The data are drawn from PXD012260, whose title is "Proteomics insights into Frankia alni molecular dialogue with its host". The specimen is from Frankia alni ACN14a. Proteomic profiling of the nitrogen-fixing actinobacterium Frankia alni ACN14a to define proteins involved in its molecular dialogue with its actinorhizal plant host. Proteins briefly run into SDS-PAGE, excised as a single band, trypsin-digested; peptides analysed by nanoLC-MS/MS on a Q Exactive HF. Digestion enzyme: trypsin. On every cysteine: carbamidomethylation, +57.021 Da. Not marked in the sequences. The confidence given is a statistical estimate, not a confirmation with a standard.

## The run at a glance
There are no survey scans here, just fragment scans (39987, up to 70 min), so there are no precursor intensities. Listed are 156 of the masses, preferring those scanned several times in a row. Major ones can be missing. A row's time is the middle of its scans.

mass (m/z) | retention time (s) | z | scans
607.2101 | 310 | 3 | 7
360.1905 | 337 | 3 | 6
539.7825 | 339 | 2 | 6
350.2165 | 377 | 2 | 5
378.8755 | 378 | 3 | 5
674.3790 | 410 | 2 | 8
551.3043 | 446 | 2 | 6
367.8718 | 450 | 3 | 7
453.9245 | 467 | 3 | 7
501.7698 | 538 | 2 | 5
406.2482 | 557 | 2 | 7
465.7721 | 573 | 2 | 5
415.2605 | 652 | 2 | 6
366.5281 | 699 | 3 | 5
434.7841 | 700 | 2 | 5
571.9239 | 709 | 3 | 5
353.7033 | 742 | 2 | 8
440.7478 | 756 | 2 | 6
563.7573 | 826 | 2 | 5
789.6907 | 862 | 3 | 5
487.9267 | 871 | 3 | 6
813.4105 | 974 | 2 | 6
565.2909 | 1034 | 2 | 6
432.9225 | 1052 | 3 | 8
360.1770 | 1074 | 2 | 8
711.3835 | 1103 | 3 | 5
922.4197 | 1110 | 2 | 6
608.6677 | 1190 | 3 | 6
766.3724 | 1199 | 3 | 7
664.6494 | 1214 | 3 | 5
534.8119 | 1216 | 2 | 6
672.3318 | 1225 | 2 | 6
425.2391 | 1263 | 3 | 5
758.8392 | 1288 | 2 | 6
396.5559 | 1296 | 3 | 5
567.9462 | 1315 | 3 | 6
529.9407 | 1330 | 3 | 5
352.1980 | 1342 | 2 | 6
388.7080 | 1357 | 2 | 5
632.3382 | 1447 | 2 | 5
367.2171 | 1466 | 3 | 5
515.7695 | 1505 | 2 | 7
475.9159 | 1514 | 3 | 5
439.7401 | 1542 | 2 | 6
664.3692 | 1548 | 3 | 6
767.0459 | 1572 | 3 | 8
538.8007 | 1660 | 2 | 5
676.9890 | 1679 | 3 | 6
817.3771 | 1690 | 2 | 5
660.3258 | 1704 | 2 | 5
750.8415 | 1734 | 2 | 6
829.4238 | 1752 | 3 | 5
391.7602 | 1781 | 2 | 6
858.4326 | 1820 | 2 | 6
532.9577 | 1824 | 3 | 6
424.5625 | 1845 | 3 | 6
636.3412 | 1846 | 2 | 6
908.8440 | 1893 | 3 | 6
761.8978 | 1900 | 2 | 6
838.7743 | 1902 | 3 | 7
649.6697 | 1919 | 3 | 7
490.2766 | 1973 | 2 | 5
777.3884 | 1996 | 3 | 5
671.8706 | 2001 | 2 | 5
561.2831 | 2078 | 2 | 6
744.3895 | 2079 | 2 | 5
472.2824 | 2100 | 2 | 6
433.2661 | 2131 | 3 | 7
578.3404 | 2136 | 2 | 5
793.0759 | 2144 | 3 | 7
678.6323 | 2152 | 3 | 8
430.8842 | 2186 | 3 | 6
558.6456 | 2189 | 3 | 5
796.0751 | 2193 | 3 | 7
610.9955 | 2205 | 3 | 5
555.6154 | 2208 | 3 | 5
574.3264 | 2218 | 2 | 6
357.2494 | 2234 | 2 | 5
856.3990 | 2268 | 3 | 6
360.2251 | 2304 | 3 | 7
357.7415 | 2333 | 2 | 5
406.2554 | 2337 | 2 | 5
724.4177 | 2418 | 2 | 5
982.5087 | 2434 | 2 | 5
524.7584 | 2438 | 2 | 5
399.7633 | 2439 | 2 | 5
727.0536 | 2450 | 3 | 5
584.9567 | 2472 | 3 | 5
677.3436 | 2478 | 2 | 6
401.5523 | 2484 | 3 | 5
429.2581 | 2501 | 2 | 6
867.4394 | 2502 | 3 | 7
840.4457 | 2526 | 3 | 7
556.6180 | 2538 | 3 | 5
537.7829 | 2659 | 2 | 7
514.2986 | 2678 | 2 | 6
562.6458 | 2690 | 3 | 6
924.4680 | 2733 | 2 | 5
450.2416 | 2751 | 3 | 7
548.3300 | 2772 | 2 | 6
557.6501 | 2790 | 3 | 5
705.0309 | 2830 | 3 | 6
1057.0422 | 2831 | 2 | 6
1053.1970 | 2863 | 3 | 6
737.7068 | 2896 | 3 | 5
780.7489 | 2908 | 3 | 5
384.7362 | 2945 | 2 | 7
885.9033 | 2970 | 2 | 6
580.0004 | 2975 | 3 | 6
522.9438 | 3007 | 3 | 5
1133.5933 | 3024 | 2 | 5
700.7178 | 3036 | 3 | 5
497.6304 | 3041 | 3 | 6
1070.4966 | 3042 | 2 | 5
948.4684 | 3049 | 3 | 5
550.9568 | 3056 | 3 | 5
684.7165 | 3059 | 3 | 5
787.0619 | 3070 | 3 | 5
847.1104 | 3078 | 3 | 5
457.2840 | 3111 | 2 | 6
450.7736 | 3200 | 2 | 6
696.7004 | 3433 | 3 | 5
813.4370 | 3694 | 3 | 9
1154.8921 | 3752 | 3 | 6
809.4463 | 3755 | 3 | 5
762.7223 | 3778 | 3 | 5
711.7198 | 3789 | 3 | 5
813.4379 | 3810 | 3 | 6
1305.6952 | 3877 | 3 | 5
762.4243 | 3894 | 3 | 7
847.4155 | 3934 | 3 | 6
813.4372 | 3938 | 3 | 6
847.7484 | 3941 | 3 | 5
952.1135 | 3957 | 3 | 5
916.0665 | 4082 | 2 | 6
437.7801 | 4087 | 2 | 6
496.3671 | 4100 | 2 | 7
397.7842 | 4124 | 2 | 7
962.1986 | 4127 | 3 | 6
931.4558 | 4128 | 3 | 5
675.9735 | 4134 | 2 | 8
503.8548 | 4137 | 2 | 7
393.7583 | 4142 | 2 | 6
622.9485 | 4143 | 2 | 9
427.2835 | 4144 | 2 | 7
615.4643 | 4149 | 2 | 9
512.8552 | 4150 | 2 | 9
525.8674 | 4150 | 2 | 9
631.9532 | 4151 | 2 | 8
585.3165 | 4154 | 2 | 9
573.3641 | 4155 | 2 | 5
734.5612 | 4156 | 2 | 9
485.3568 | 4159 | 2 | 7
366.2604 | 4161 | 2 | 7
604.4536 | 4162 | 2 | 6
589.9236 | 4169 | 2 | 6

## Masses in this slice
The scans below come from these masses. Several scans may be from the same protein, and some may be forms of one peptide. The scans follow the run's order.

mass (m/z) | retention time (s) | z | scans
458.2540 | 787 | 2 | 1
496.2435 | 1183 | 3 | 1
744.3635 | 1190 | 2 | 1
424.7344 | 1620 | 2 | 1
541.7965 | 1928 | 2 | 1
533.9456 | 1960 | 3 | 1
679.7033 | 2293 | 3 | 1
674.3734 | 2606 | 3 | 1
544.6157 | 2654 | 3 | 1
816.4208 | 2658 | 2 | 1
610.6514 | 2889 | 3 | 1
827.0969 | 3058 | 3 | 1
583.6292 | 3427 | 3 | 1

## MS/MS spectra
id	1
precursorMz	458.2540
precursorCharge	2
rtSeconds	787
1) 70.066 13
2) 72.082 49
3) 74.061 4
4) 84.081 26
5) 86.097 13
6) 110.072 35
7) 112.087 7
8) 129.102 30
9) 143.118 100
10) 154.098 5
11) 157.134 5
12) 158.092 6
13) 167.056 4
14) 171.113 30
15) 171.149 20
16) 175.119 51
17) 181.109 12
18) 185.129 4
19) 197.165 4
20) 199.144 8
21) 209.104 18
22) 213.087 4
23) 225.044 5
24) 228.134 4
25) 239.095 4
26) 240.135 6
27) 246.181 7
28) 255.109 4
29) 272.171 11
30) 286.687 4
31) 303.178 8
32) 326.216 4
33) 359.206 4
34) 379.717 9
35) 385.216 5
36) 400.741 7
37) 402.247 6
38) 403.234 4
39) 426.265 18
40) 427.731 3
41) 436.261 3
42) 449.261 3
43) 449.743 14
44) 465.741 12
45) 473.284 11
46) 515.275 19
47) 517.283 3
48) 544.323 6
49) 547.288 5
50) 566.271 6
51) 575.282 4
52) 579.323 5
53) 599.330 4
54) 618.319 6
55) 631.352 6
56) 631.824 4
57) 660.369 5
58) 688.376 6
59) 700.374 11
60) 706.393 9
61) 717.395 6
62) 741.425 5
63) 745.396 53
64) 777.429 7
Annotated peaks:
* 175.119 = y(1)
* 303.178 = y(3)
* 402.247 = y(4)
* 473.284 = y(5)
* 544.323 = y(6)
* 631.352 = y(7)
* 688.376 = y(8)
* 745.396 = y(9)
* 171.113 = b(2)
* 228.134 = b(3)
* 158.092 = y(1)-NH3
* 385.216 = y(4)-NH3
* 143.118 = a(2)
* 449.743 = parent-NH3(2+)
* 72.082 = imm. V
* 112.087 = imm. R-NH3
What it could be:
1. AVGGSAAVGAR	0.99

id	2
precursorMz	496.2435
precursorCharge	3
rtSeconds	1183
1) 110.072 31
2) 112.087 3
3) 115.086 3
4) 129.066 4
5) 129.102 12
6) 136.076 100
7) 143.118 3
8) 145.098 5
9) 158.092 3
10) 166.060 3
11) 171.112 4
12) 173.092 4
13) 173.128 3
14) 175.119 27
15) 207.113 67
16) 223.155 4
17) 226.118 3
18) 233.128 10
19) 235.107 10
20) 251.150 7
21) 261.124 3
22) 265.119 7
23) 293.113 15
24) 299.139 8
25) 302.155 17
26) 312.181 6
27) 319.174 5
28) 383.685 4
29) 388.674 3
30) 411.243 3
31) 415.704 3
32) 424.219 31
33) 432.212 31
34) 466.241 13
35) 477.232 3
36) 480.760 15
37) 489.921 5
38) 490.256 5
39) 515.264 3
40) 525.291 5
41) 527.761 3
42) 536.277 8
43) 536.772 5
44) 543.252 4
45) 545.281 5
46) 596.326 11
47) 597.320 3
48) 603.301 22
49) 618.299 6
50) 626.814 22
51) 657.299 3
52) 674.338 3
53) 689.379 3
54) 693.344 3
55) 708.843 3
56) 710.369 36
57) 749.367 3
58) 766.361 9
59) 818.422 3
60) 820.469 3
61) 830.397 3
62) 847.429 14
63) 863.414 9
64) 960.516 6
Annotated peaks:
* 175.119 = y(1)
* 312.181 = y(2)
* 411.243 = y(3)
* 525.291 = y(4)
* 596.326 = y(5)
* 710.369 = y(6)
* 847.429 = y(7)
* 424.219 = y(7)(2+)
* 960.516 = y(8)
* 480.760 = y(8)(2+)
* 545.281 = y(9)(2+)
* 626.814 = y(10)(2+)
* 235.107 = b(2)
* 158.092 = y(1)-NH3
* 693.344 = y(6)-NH3
* 830.397 = y(7)-NH3
* 415.704 = y(7)-NH3(2+)
* 536.277 = y(9)-H2O(2+)
* 536.772 = y(9)-NH3(2+)
* 618.299 = y(10)-NH3(2+)
* 207.113 = a(2)
* 223.155 = int LH-CO
* 251.150 = int LH
* 265.119 = int YE-CO
* 293.113 = int YE
* 110.072 = imm. H
* 112.087 = imm. R-NH3
* 136.076 = imm. Y
What it could be:
1. AYYELHNANVHR	0.99

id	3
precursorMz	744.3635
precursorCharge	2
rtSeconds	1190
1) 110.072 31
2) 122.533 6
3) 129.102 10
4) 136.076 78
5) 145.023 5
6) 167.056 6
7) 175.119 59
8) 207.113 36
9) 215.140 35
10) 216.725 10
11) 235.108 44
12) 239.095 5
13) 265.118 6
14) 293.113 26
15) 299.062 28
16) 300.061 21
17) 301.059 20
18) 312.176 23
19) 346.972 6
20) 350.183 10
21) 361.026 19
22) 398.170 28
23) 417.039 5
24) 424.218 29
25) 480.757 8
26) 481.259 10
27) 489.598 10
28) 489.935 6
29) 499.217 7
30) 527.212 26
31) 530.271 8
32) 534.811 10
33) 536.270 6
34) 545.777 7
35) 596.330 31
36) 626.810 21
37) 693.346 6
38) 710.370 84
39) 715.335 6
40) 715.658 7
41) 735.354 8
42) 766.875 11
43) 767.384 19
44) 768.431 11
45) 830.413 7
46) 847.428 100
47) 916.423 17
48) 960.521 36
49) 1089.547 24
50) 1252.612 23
Annotated peaks:
* 175.119 = y(1)
* 312.176 = y(2)
* 596.330 = y(5)
* 710.370 = y(6)
* 847.428 = y(7)
* 424.218 = y(7)(2+)
* 960.521 = y(8)
* 480.757 = y(8)(2+)
* 1089.547 = y(9)
* 1252.612 = y(10)
* 626.810 = y(10)(2+)
* 235.108 = b(2)
* 398.170 = b(3)
* 527.212 = b(4)
* 693.346 = y(6)-NH3
* 830.413 = y(7)-NH3
* 536.270 = y(9)-H2O(2+)
* 207.113 = a(2)
* 499.217 = a(4)
* 735.354 = parent-NH3(2+)
* 265.118 = int YE-CO
* 293.113 = int YE
* 110.072 = imm. H
* 136.076 = imm. Y
* 481.259 = y(8)(2+)+i
What it could be:
1. AYYELHNANVHR with an M+1 precursor	0.99

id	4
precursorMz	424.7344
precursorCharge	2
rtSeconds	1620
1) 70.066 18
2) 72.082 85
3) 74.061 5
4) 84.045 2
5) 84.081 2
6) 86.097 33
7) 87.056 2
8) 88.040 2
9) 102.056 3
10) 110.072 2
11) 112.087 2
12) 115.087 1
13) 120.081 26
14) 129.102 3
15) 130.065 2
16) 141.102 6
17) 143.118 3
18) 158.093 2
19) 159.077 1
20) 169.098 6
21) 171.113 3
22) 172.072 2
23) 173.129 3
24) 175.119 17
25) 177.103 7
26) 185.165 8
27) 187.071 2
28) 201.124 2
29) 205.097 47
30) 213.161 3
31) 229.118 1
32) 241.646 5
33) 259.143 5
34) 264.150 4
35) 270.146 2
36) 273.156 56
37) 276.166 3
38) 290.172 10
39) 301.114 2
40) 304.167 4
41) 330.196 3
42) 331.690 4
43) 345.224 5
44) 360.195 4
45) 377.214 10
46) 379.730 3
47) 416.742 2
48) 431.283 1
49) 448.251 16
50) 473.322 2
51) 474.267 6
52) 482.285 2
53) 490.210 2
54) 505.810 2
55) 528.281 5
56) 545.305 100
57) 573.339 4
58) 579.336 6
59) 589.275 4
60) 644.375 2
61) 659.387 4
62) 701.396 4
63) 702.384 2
Annotated peaks:
* 175.119 = y(1)
* 276.166 = y(2)
* 377.214 = y(3)
* 448.251 = y(4)
* 545.305 = y(5)
* 273.156 = y(5)(2+)
* 644.375 = y(6)
* 701.396 = y(7)
* 205.097 = b(2)
* 304.167 = b(3)
* 158.093 = y(1)-NH3
* 259.143 = y(2)-NH3
* 528.281 = y(5)-NH3
* 264.150 = y(5)-H2O(2+)
* 177.103 = a(2)
* 141.102 = int PA-CO
* 169.098 = int PA
* 270.146 = int PAT
* 70.066 = imm. P
* 72.082 = imm. V
* 74.061 = imm. T
* 112.087 = imm. R-NH3
* 120.081 = imm. F
What it could be:
1. FGVPATTR	0.99

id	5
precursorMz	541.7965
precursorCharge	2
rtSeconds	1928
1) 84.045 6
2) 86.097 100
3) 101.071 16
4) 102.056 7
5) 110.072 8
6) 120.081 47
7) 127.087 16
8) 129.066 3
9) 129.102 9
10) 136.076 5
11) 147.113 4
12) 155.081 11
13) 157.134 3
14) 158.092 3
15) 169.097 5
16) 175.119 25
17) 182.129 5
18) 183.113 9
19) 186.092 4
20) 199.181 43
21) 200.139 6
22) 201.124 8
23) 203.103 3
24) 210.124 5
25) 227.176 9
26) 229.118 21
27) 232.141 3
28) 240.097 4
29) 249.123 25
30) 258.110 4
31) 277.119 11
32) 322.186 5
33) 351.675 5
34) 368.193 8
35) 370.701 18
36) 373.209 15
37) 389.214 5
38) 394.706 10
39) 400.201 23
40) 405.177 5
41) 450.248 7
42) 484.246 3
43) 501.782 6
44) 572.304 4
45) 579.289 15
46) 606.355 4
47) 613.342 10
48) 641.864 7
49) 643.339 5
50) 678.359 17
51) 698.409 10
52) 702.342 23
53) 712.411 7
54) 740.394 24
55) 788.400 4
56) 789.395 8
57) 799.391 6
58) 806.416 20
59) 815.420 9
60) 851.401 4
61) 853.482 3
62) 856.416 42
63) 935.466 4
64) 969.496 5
Annotated peaks:
* 175.119 = y(1)
* 389.214 = y(3)
* 702.342 = y(6)
* 351.675 = y(6)(2+)
* 799.391 = y(7)
* 400.201 = y(7)(2+)
* 856.416 = y(8)
* 969.496 = y(9)
* 227.176 = b(2)
* 158.092 = y(1)-NH3
* 199.181 = a(2)
* 86.097 = imm. L/I
What it could be:
1. IIGPPTDVDR	0.99
Likely co-fragmented peptide: FEQVEQFR [z=2] - b(2) 277.119, y(2) 322.186, b(3) 405.177, y(3) 450.248, y(4) 579.289, y(5) 678.359, y(6) 806.416

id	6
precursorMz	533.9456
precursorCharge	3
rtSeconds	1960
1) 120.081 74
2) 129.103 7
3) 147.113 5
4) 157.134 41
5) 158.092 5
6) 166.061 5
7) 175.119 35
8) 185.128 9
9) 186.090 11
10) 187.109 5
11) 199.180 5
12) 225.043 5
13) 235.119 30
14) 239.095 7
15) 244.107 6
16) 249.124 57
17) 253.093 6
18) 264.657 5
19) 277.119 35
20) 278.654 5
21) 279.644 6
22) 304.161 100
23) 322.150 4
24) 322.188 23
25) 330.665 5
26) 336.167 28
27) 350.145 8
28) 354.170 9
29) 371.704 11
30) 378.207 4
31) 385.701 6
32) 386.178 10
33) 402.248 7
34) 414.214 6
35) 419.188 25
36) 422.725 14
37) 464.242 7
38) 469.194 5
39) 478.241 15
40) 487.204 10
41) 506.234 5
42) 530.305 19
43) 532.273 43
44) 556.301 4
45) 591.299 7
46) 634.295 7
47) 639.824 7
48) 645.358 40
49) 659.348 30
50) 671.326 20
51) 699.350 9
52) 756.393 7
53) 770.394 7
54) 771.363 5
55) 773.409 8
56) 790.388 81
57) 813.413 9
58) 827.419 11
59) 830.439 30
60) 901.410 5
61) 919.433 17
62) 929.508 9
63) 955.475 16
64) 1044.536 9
Annotated peaks:
* 175.119 = y(1)
* 304.161 = y(2)
* 419.188 = y(3)
* 532.273 = y(4)
* 645.358 = y(5)
* 773.409 = y(6)
* 830.439 = y(7)
* 929.508 = y(8)
* 1044.536 = y(9)
* 591.299 = y(10)(2+)
* 639.824 = y(11)(2+)
* 185.128 = b(2)
* 322.188 = b(3)
* 556.301 = b(5)
* 278.654 = b(5)(2+)
* 671.326 = b(6)
* 336.167 = b(6)(2+)
* 770.394 = b(7)
* 385.701 = b(7)(2+)
* 827.419 = b(8)
* 414.214 = b(8)(2+)
* 955.475 = b(9)
* 478.241 = b(9)(2+)
* 158.092 = y(1)-NH3
* 756.393 = y(6)-NH3
* 378.207 = y(6)-H2O(2+)
* 813.413 = y(7)-NH3
* 699.350 = y(12)-H2O(2+)
* 157.134 = a(2)
* 186.090 = int GQ
* 235.119 = int HP
* 253.093 = int HD
* 350.145 = int PHD
* 487.204 = int HPHD
* 506.234 = int PHDVG
* 634.295 = int PHDVGQ
What it could be:
1. AIHPHDVGQLLDER	0.99

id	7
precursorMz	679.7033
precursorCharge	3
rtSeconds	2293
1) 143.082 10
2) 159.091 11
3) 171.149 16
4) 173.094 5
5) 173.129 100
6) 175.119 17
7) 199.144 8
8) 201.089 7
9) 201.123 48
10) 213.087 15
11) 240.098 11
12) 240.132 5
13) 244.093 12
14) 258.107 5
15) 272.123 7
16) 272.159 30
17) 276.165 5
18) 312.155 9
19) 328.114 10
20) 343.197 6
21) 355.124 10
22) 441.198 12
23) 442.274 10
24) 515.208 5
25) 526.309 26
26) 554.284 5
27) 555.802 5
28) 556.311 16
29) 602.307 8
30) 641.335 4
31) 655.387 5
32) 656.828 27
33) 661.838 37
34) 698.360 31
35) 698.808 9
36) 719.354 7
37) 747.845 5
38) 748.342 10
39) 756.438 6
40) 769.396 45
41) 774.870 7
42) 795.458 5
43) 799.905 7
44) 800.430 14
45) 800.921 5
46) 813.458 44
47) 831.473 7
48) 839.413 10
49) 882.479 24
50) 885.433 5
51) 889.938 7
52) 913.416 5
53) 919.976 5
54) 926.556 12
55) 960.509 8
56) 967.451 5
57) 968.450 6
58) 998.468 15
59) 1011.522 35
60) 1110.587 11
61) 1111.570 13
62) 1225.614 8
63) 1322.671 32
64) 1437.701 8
Annotated peaks:
* 175.119 = y(1)
* 442.274 = y(4)
* 556.311 = y(5)
* 655.387 = y(6)
* 756.438 = y(7)
* 813.458 = y(8)
* 926.556 = y(9)
* 919.976 = y(17)(2+)
* 199.144 = b(2)
* 998.468 = b(9)
* 1111.570 = b(10)
* 641.335 = b(12)(2+)
* 795.458 = y(8)-H2O
* 960.509 = y(18)-H2O(2+)
* 171.149 = a(2)
What it could be:
1. VVSM[+15.9949]VHQSNILGTVNPVAR	0.99
Likely co-fragmented peptide: SIAAEQDPDVEIAGDHLTR [z=3] - b(2) 201.123, b(3) 272.159, y(2) 276.165, b(4) 343.197, y(4) 526.309, y(6) 698.360, y(7) 769.396, y(8) 882.479, y(9) 1011.522, y(10) 1110.587, y(11) 1225.614, y(12) 1322.671, y(13) 1437.701

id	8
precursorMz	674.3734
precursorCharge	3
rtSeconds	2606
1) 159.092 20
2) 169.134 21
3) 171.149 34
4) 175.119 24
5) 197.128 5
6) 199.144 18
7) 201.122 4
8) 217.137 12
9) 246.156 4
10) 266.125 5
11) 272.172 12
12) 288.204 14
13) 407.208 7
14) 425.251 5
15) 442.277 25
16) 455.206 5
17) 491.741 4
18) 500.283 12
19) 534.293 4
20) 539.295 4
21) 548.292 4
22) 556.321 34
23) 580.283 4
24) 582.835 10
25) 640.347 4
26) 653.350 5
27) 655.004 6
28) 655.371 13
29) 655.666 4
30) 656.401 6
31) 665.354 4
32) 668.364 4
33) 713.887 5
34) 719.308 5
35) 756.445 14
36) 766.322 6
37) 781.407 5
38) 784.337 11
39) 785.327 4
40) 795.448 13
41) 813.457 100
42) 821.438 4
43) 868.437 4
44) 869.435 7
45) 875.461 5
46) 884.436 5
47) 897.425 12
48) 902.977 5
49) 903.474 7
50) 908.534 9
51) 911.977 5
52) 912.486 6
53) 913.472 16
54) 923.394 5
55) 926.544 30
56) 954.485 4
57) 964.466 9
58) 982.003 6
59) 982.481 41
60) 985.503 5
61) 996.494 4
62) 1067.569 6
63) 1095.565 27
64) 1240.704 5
Relative to scan 7, the neutral mass is about 15.99 Da lighter. Recurring here: scan 7's b(2), y(1), y(4), y(5), y(7), y(8) and y(9). Moved by the same mass, divided by the ion's charge: scan 7's b(9) to 982.481, b(10) to 1095.565, y(17)(2+) to 911.977.
Annotated peaks:
* 175.119 = y(1)
* 246.156 = y(2)
* 442.277 = y(4)
* 556.321 = y(5)
* 756.445 = y(7)
* 813.457 = y(8)
* 926.544 = y(9)
* 1240.704 = y(12)
* 911.977 = y(17)(2+)
* 199.144 = b(2)
* 653.350 = b(6)
* 781.407 = b(7)
* 868.437 = b(8)
* 982.481 = b(9)
* 491.741 = b(9)(2+)
* 1095.565 = b(10)
* 548.292 = b(10)(2+)
* 425.251 = y(4)-NH3
* 539.295 = y(5)-NH3
* 795.448 = y(8)-H2O
* 908.534 = y(9)-H2O
* 902.977 = y(17)-H2O(2+)
* 903.474 = y(17)-NH3(2+)
* 964.466 = b(9)-H2O
* 171.149 = a(2)
* 954.485 = a(9)
* 1067.569 = a(10)
* 668.364 = parent-H2O(3+)
* 169.134 = int PV-CO
* 197.128 = int PV
* 201.122 = int TV
* 266.125 = int HQ
* 455.206 = int SMVH
* 912.486 = y(17)(2+)+i
What it could be:
1. VVSMVHQSNILGTVNPVAR	0.99

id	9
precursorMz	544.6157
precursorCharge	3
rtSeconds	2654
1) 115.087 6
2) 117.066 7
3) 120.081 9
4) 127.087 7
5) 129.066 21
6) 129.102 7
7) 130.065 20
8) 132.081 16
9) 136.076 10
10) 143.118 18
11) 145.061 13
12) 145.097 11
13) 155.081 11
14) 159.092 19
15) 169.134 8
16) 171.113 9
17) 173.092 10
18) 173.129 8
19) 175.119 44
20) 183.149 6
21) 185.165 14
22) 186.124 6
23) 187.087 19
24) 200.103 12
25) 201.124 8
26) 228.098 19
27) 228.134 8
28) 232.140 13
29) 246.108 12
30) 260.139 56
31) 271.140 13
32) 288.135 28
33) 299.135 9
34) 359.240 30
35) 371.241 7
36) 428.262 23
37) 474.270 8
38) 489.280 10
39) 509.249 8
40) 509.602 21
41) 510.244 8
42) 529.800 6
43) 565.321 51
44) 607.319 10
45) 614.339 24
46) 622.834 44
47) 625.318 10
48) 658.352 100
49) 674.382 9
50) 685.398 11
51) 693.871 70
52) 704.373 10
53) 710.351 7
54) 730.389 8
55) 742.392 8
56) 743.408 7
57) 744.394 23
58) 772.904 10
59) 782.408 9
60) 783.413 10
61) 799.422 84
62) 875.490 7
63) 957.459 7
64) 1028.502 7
Annotated peaks:
* 175.119 = y(1)
* 359.240 = y(3)
* 474.270 = y(4)
* 674.382 = y(6)
* 529.800 = y(9)(2+)
* 565.321 = y(10)(2+)
* 622.834 = y(11)(2+)
* 658.352 = y(12)(2+)
* 693.871 = y(13)(2+)
* 744.394 = y(14)(2+)
* 772.904 = y(15)(2+)
* 145.061 = b(2)
* 246.108 = b(3)
* 228.098 = b(3)-H2O
* 299.135 = b(4)-H2O
* 117.066 = a(2)
* 145.097 = int TA-CO
* 155.081 = int TA-H2O
* 173.092 = int TA
* 173.129 = int TV-CO
* 201.124 = int TV
What it could be:
1. SGTAADALRDTVDLAR	0.99

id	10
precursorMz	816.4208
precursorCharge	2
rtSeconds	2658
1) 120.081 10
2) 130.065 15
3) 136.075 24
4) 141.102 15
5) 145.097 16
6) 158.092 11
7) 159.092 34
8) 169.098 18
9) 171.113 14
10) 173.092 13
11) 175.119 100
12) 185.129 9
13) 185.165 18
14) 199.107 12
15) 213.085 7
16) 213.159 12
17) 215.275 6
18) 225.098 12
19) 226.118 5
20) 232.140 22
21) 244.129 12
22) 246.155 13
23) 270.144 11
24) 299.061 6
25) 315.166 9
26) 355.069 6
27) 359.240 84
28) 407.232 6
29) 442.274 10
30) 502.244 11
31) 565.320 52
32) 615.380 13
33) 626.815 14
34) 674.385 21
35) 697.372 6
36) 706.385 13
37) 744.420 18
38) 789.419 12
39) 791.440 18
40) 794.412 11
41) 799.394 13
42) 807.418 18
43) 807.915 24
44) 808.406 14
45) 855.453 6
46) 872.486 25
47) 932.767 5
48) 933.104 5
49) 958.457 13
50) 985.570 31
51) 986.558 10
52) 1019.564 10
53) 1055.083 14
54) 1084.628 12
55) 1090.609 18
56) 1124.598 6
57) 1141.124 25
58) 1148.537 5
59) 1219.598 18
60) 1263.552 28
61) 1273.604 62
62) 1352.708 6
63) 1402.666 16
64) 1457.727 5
Same neutral mass as scan 9, at another charge and at about the same time. Shared peaks include that scan's y(1), y(3), y(6) and y(10)(2+).
Annotated peaks:
* 175.119 = y(1)
* 246.155 = y(2)
* 359.240 = y(3)
* 674.385 = y(6)
* 789.419 = y(7)
* 565.320 = y(10)(2+)
* 958.457 = b(10)
* 1273.604 = b(13)
* 1457.727 = b(15)
* 158.092 = y(1)-NH3
* 807.418 = parent-H2O(2+)
* 807.915 = parent-NH3(2+)
* 226.118 = int TAA-H2O
* 244.129 = int TAA
What it could be:
1. SGTAADALRDTVDLAR	0.90
Likely co-fragmented peptide: APTAAQDRPKTDIVIQEIVIDR [z=3] - b(2) 169.098, b(3) 270.144, y(5) 615.380, y(6) 744.420, y(7) 872.486, y(8) 985.570

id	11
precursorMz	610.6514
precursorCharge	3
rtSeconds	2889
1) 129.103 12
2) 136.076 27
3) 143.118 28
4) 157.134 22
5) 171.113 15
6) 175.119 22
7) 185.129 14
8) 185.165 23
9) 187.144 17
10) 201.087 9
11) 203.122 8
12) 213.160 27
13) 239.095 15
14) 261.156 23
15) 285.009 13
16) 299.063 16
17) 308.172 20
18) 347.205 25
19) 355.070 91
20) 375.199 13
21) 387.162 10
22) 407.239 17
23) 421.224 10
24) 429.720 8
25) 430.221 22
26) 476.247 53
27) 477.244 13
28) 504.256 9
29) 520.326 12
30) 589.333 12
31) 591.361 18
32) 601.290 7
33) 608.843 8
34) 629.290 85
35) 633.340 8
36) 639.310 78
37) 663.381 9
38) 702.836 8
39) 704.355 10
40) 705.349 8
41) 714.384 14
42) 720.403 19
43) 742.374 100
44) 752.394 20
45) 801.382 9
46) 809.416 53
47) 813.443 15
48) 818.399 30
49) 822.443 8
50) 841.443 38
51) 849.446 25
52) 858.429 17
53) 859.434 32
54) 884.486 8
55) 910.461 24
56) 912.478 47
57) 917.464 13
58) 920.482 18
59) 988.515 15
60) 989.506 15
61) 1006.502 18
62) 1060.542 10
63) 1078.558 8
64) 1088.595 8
Annotated peaks:
* 175.119 = y(1)
* 347.205 = y(3)
* 476.247 = y(4)
* 639.310 = y(5)
* 752.394 = y(6)
* 809.416 = y(7)
* 910.461 = y(8)
* 171.113 = b(2)
* 308.172 = b(3)
* 407.239 = b(4)
* 520.326 = b(5)
* 591.361 = b(6)
* 720.403 = b(7)
* 849.446 = b(8)
* 920.482 = b(9)
* 1078.558 = b(11)
* 742.374 = b(14)(2+)
* 1060.542 = b(11)-H2O
* 143.118 = a(2)
* 157.134 = int LA-CO
* 185.129 = int LA
* 185.165 = int VL-CO
* 201.087 = int AE
* 213.160 = int VL
* 136.076 = imm. Y
What it could be:
1. GIHVLAEEATGLYEATR	0.99
Likely co-fragmented peptide: RDDLEIVAVNDLTNNK [z=3] - y(2) 261.156, y(3) 375.199, b(3) 387.162, y(5) 589.333, b(5) 629.290, y(6) 704.355, y(7) 818.399, b(7) 841.443, b(8) 912.478, y(8) 917.464

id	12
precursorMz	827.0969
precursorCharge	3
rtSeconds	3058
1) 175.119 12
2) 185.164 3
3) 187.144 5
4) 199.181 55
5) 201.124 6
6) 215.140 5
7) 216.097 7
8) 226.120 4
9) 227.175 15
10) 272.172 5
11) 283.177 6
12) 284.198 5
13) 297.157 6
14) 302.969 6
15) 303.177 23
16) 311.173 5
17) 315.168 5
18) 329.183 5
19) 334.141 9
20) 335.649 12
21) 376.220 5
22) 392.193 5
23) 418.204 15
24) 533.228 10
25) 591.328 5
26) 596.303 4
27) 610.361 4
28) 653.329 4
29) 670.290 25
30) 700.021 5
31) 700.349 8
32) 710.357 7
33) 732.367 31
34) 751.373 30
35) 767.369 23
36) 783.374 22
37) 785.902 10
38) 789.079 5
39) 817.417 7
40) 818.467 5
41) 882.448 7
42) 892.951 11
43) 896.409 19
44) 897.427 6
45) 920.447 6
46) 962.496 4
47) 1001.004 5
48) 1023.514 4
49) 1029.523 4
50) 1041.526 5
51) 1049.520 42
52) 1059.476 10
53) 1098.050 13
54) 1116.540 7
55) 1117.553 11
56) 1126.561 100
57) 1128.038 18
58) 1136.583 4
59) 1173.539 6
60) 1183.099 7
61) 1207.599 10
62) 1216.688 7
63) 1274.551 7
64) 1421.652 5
Annotated peaks:
* 175.119 = y(1)
* 303.177 = y(3)
* 418.204 = y(4)
* 533.228 = y(5)
* 670.290 = y(6)
* 335.649 = y(6)(2+)
* 783.374 = y(7)
* 392.193 = y(7)(2+)
* 882.448 = y(8)
* 1029.523 = y(9)
* 1116.540 = y(10)
* 785.902 = y(15)(2+)
* 892.951 = y(17)(2+)
* 1001.004 = y(19)(2+)
* 1049.520 = y(20)(2+)
* 1098.050 = y(21)(2+)
* 732.367 = y(21)(3+)
* 1126.561 = y(22)(2+)
* 751.373 = y(22)(3+)
* 1183.099 = y(23)(2+)
* 227.175 = b(2)
* 284.198 = b(3)
* 1117.553 = y(22)-H2O(2+)
* 199.181 = a(2)
* 201.124 = int IS
* 329.183 = int GAIS
What it could be:
1. IIGPPTDVDRGGAISFVLHDDAGR with an M+1 precursor	0.99

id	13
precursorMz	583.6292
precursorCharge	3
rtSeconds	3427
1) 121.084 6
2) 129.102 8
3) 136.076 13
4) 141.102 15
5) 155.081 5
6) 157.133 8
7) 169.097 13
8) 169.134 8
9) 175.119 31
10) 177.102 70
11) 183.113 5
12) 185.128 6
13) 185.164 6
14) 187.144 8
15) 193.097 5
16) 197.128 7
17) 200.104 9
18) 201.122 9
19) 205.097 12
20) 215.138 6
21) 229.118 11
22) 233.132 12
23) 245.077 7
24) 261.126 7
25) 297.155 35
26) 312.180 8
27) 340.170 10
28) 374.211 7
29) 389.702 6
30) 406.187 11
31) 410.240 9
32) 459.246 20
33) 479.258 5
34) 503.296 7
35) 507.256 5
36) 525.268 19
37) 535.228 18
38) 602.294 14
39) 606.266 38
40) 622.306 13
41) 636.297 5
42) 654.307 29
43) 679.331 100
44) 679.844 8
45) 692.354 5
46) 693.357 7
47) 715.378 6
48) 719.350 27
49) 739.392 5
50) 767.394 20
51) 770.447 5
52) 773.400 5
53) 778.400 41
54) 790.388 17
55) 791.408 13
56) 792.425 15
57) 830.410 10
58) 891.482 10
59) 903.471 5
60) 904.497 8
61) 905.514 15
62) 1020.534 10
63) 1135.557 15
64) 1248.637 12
Annotated peaks:
* 175.119 = y(1)
* 312.180 = y(2)
* 459.246 = y(3)
* 622.306 = y(4)
* 679.331 = y(5)
* 340.170 = y(5)(2+)
* 778.400 = y(6)
* 389.702 = y(6)(2+)
* 891.482 = y(7)
* 1020.534 = y(8)
* 1135.557 = y(9)
* 1248.637 = y(10)
* 205.097 = b(2)
* 679.844 = y(11)-H2O(2+)
* 177.102 = a(2)
* 141.102 = int PA-CO
* 169.097 = int PA
* 200.104 = int AQ
* 201.122 = int LD-CO
* 229.118 = int LD
* 245.077 = int DE
* 297.155 = int PAQ
* 410.240 = int PAQL
* 525.268 = int PAQLD
* 654.307 = int PAQLDE
* 136.076 = imm. Y
What it could be:
1. GFPAQLDELVGYFHR	0.99

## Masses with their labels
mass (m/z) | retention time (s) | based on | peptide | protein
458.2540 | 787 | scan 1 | AVGGSAAVGAR | FMN-dependent alkanal monooxygenase (Q0RID3)
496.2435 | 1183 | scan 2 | AYYELHNANVHR | csdB
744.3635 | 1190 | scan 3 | AYYELHNANVHR with an M+1 precursor | csdB
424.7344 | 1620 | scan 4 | FGVPATTR | csdB
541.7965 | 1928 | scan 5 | IIGPPTDVDR | csdB
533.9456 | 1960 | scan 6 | AIHPHDVGQLLDER | csdB
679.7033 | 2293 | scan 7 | VVSM[+15.9949]VHQSNILGTVNPVAR | csdB
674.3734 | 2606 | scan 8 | VVSMVHQSNILGTVNPVAR | csdB
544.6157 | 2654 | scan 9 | SGTAADALRDTVDLAR | FMN-dependent alkanal monooxygenase (Q0RID3)
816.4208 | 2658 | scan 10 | SGTAADALRDTVDLAR | FMN-dependent alkanal monooxygenase (Q0RID3)
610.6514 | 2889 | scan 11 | GIHVLAEEATGLYEATR | csdB
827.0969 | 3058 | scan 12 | IIGPPTDVDRGGAISFVLHDDAGR with an M+1 precursor | csdB
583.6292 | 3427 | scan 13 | GFPAQLDELVGYFHR | FMN-dependent alkanal monooxygenase (Q0RID3)

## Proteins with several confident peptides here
- Scans 1, 9, 10 and 13: 3 peptides of FMN-dependent alkanal monooxygenase (FRAAL4095, Q0RID3). These scans cover residues 18-33, 112-122 and 130-144 of its 330 residues.
- Scans 2, 3, 4, 5, 6, 7, 8, 11 and 12: 7 peptides of Cysteine desulfurase (csdB, Q0RH33). These scans cover residues 67-95, 199-217, 356-393 and 411-418 of its 446 residues.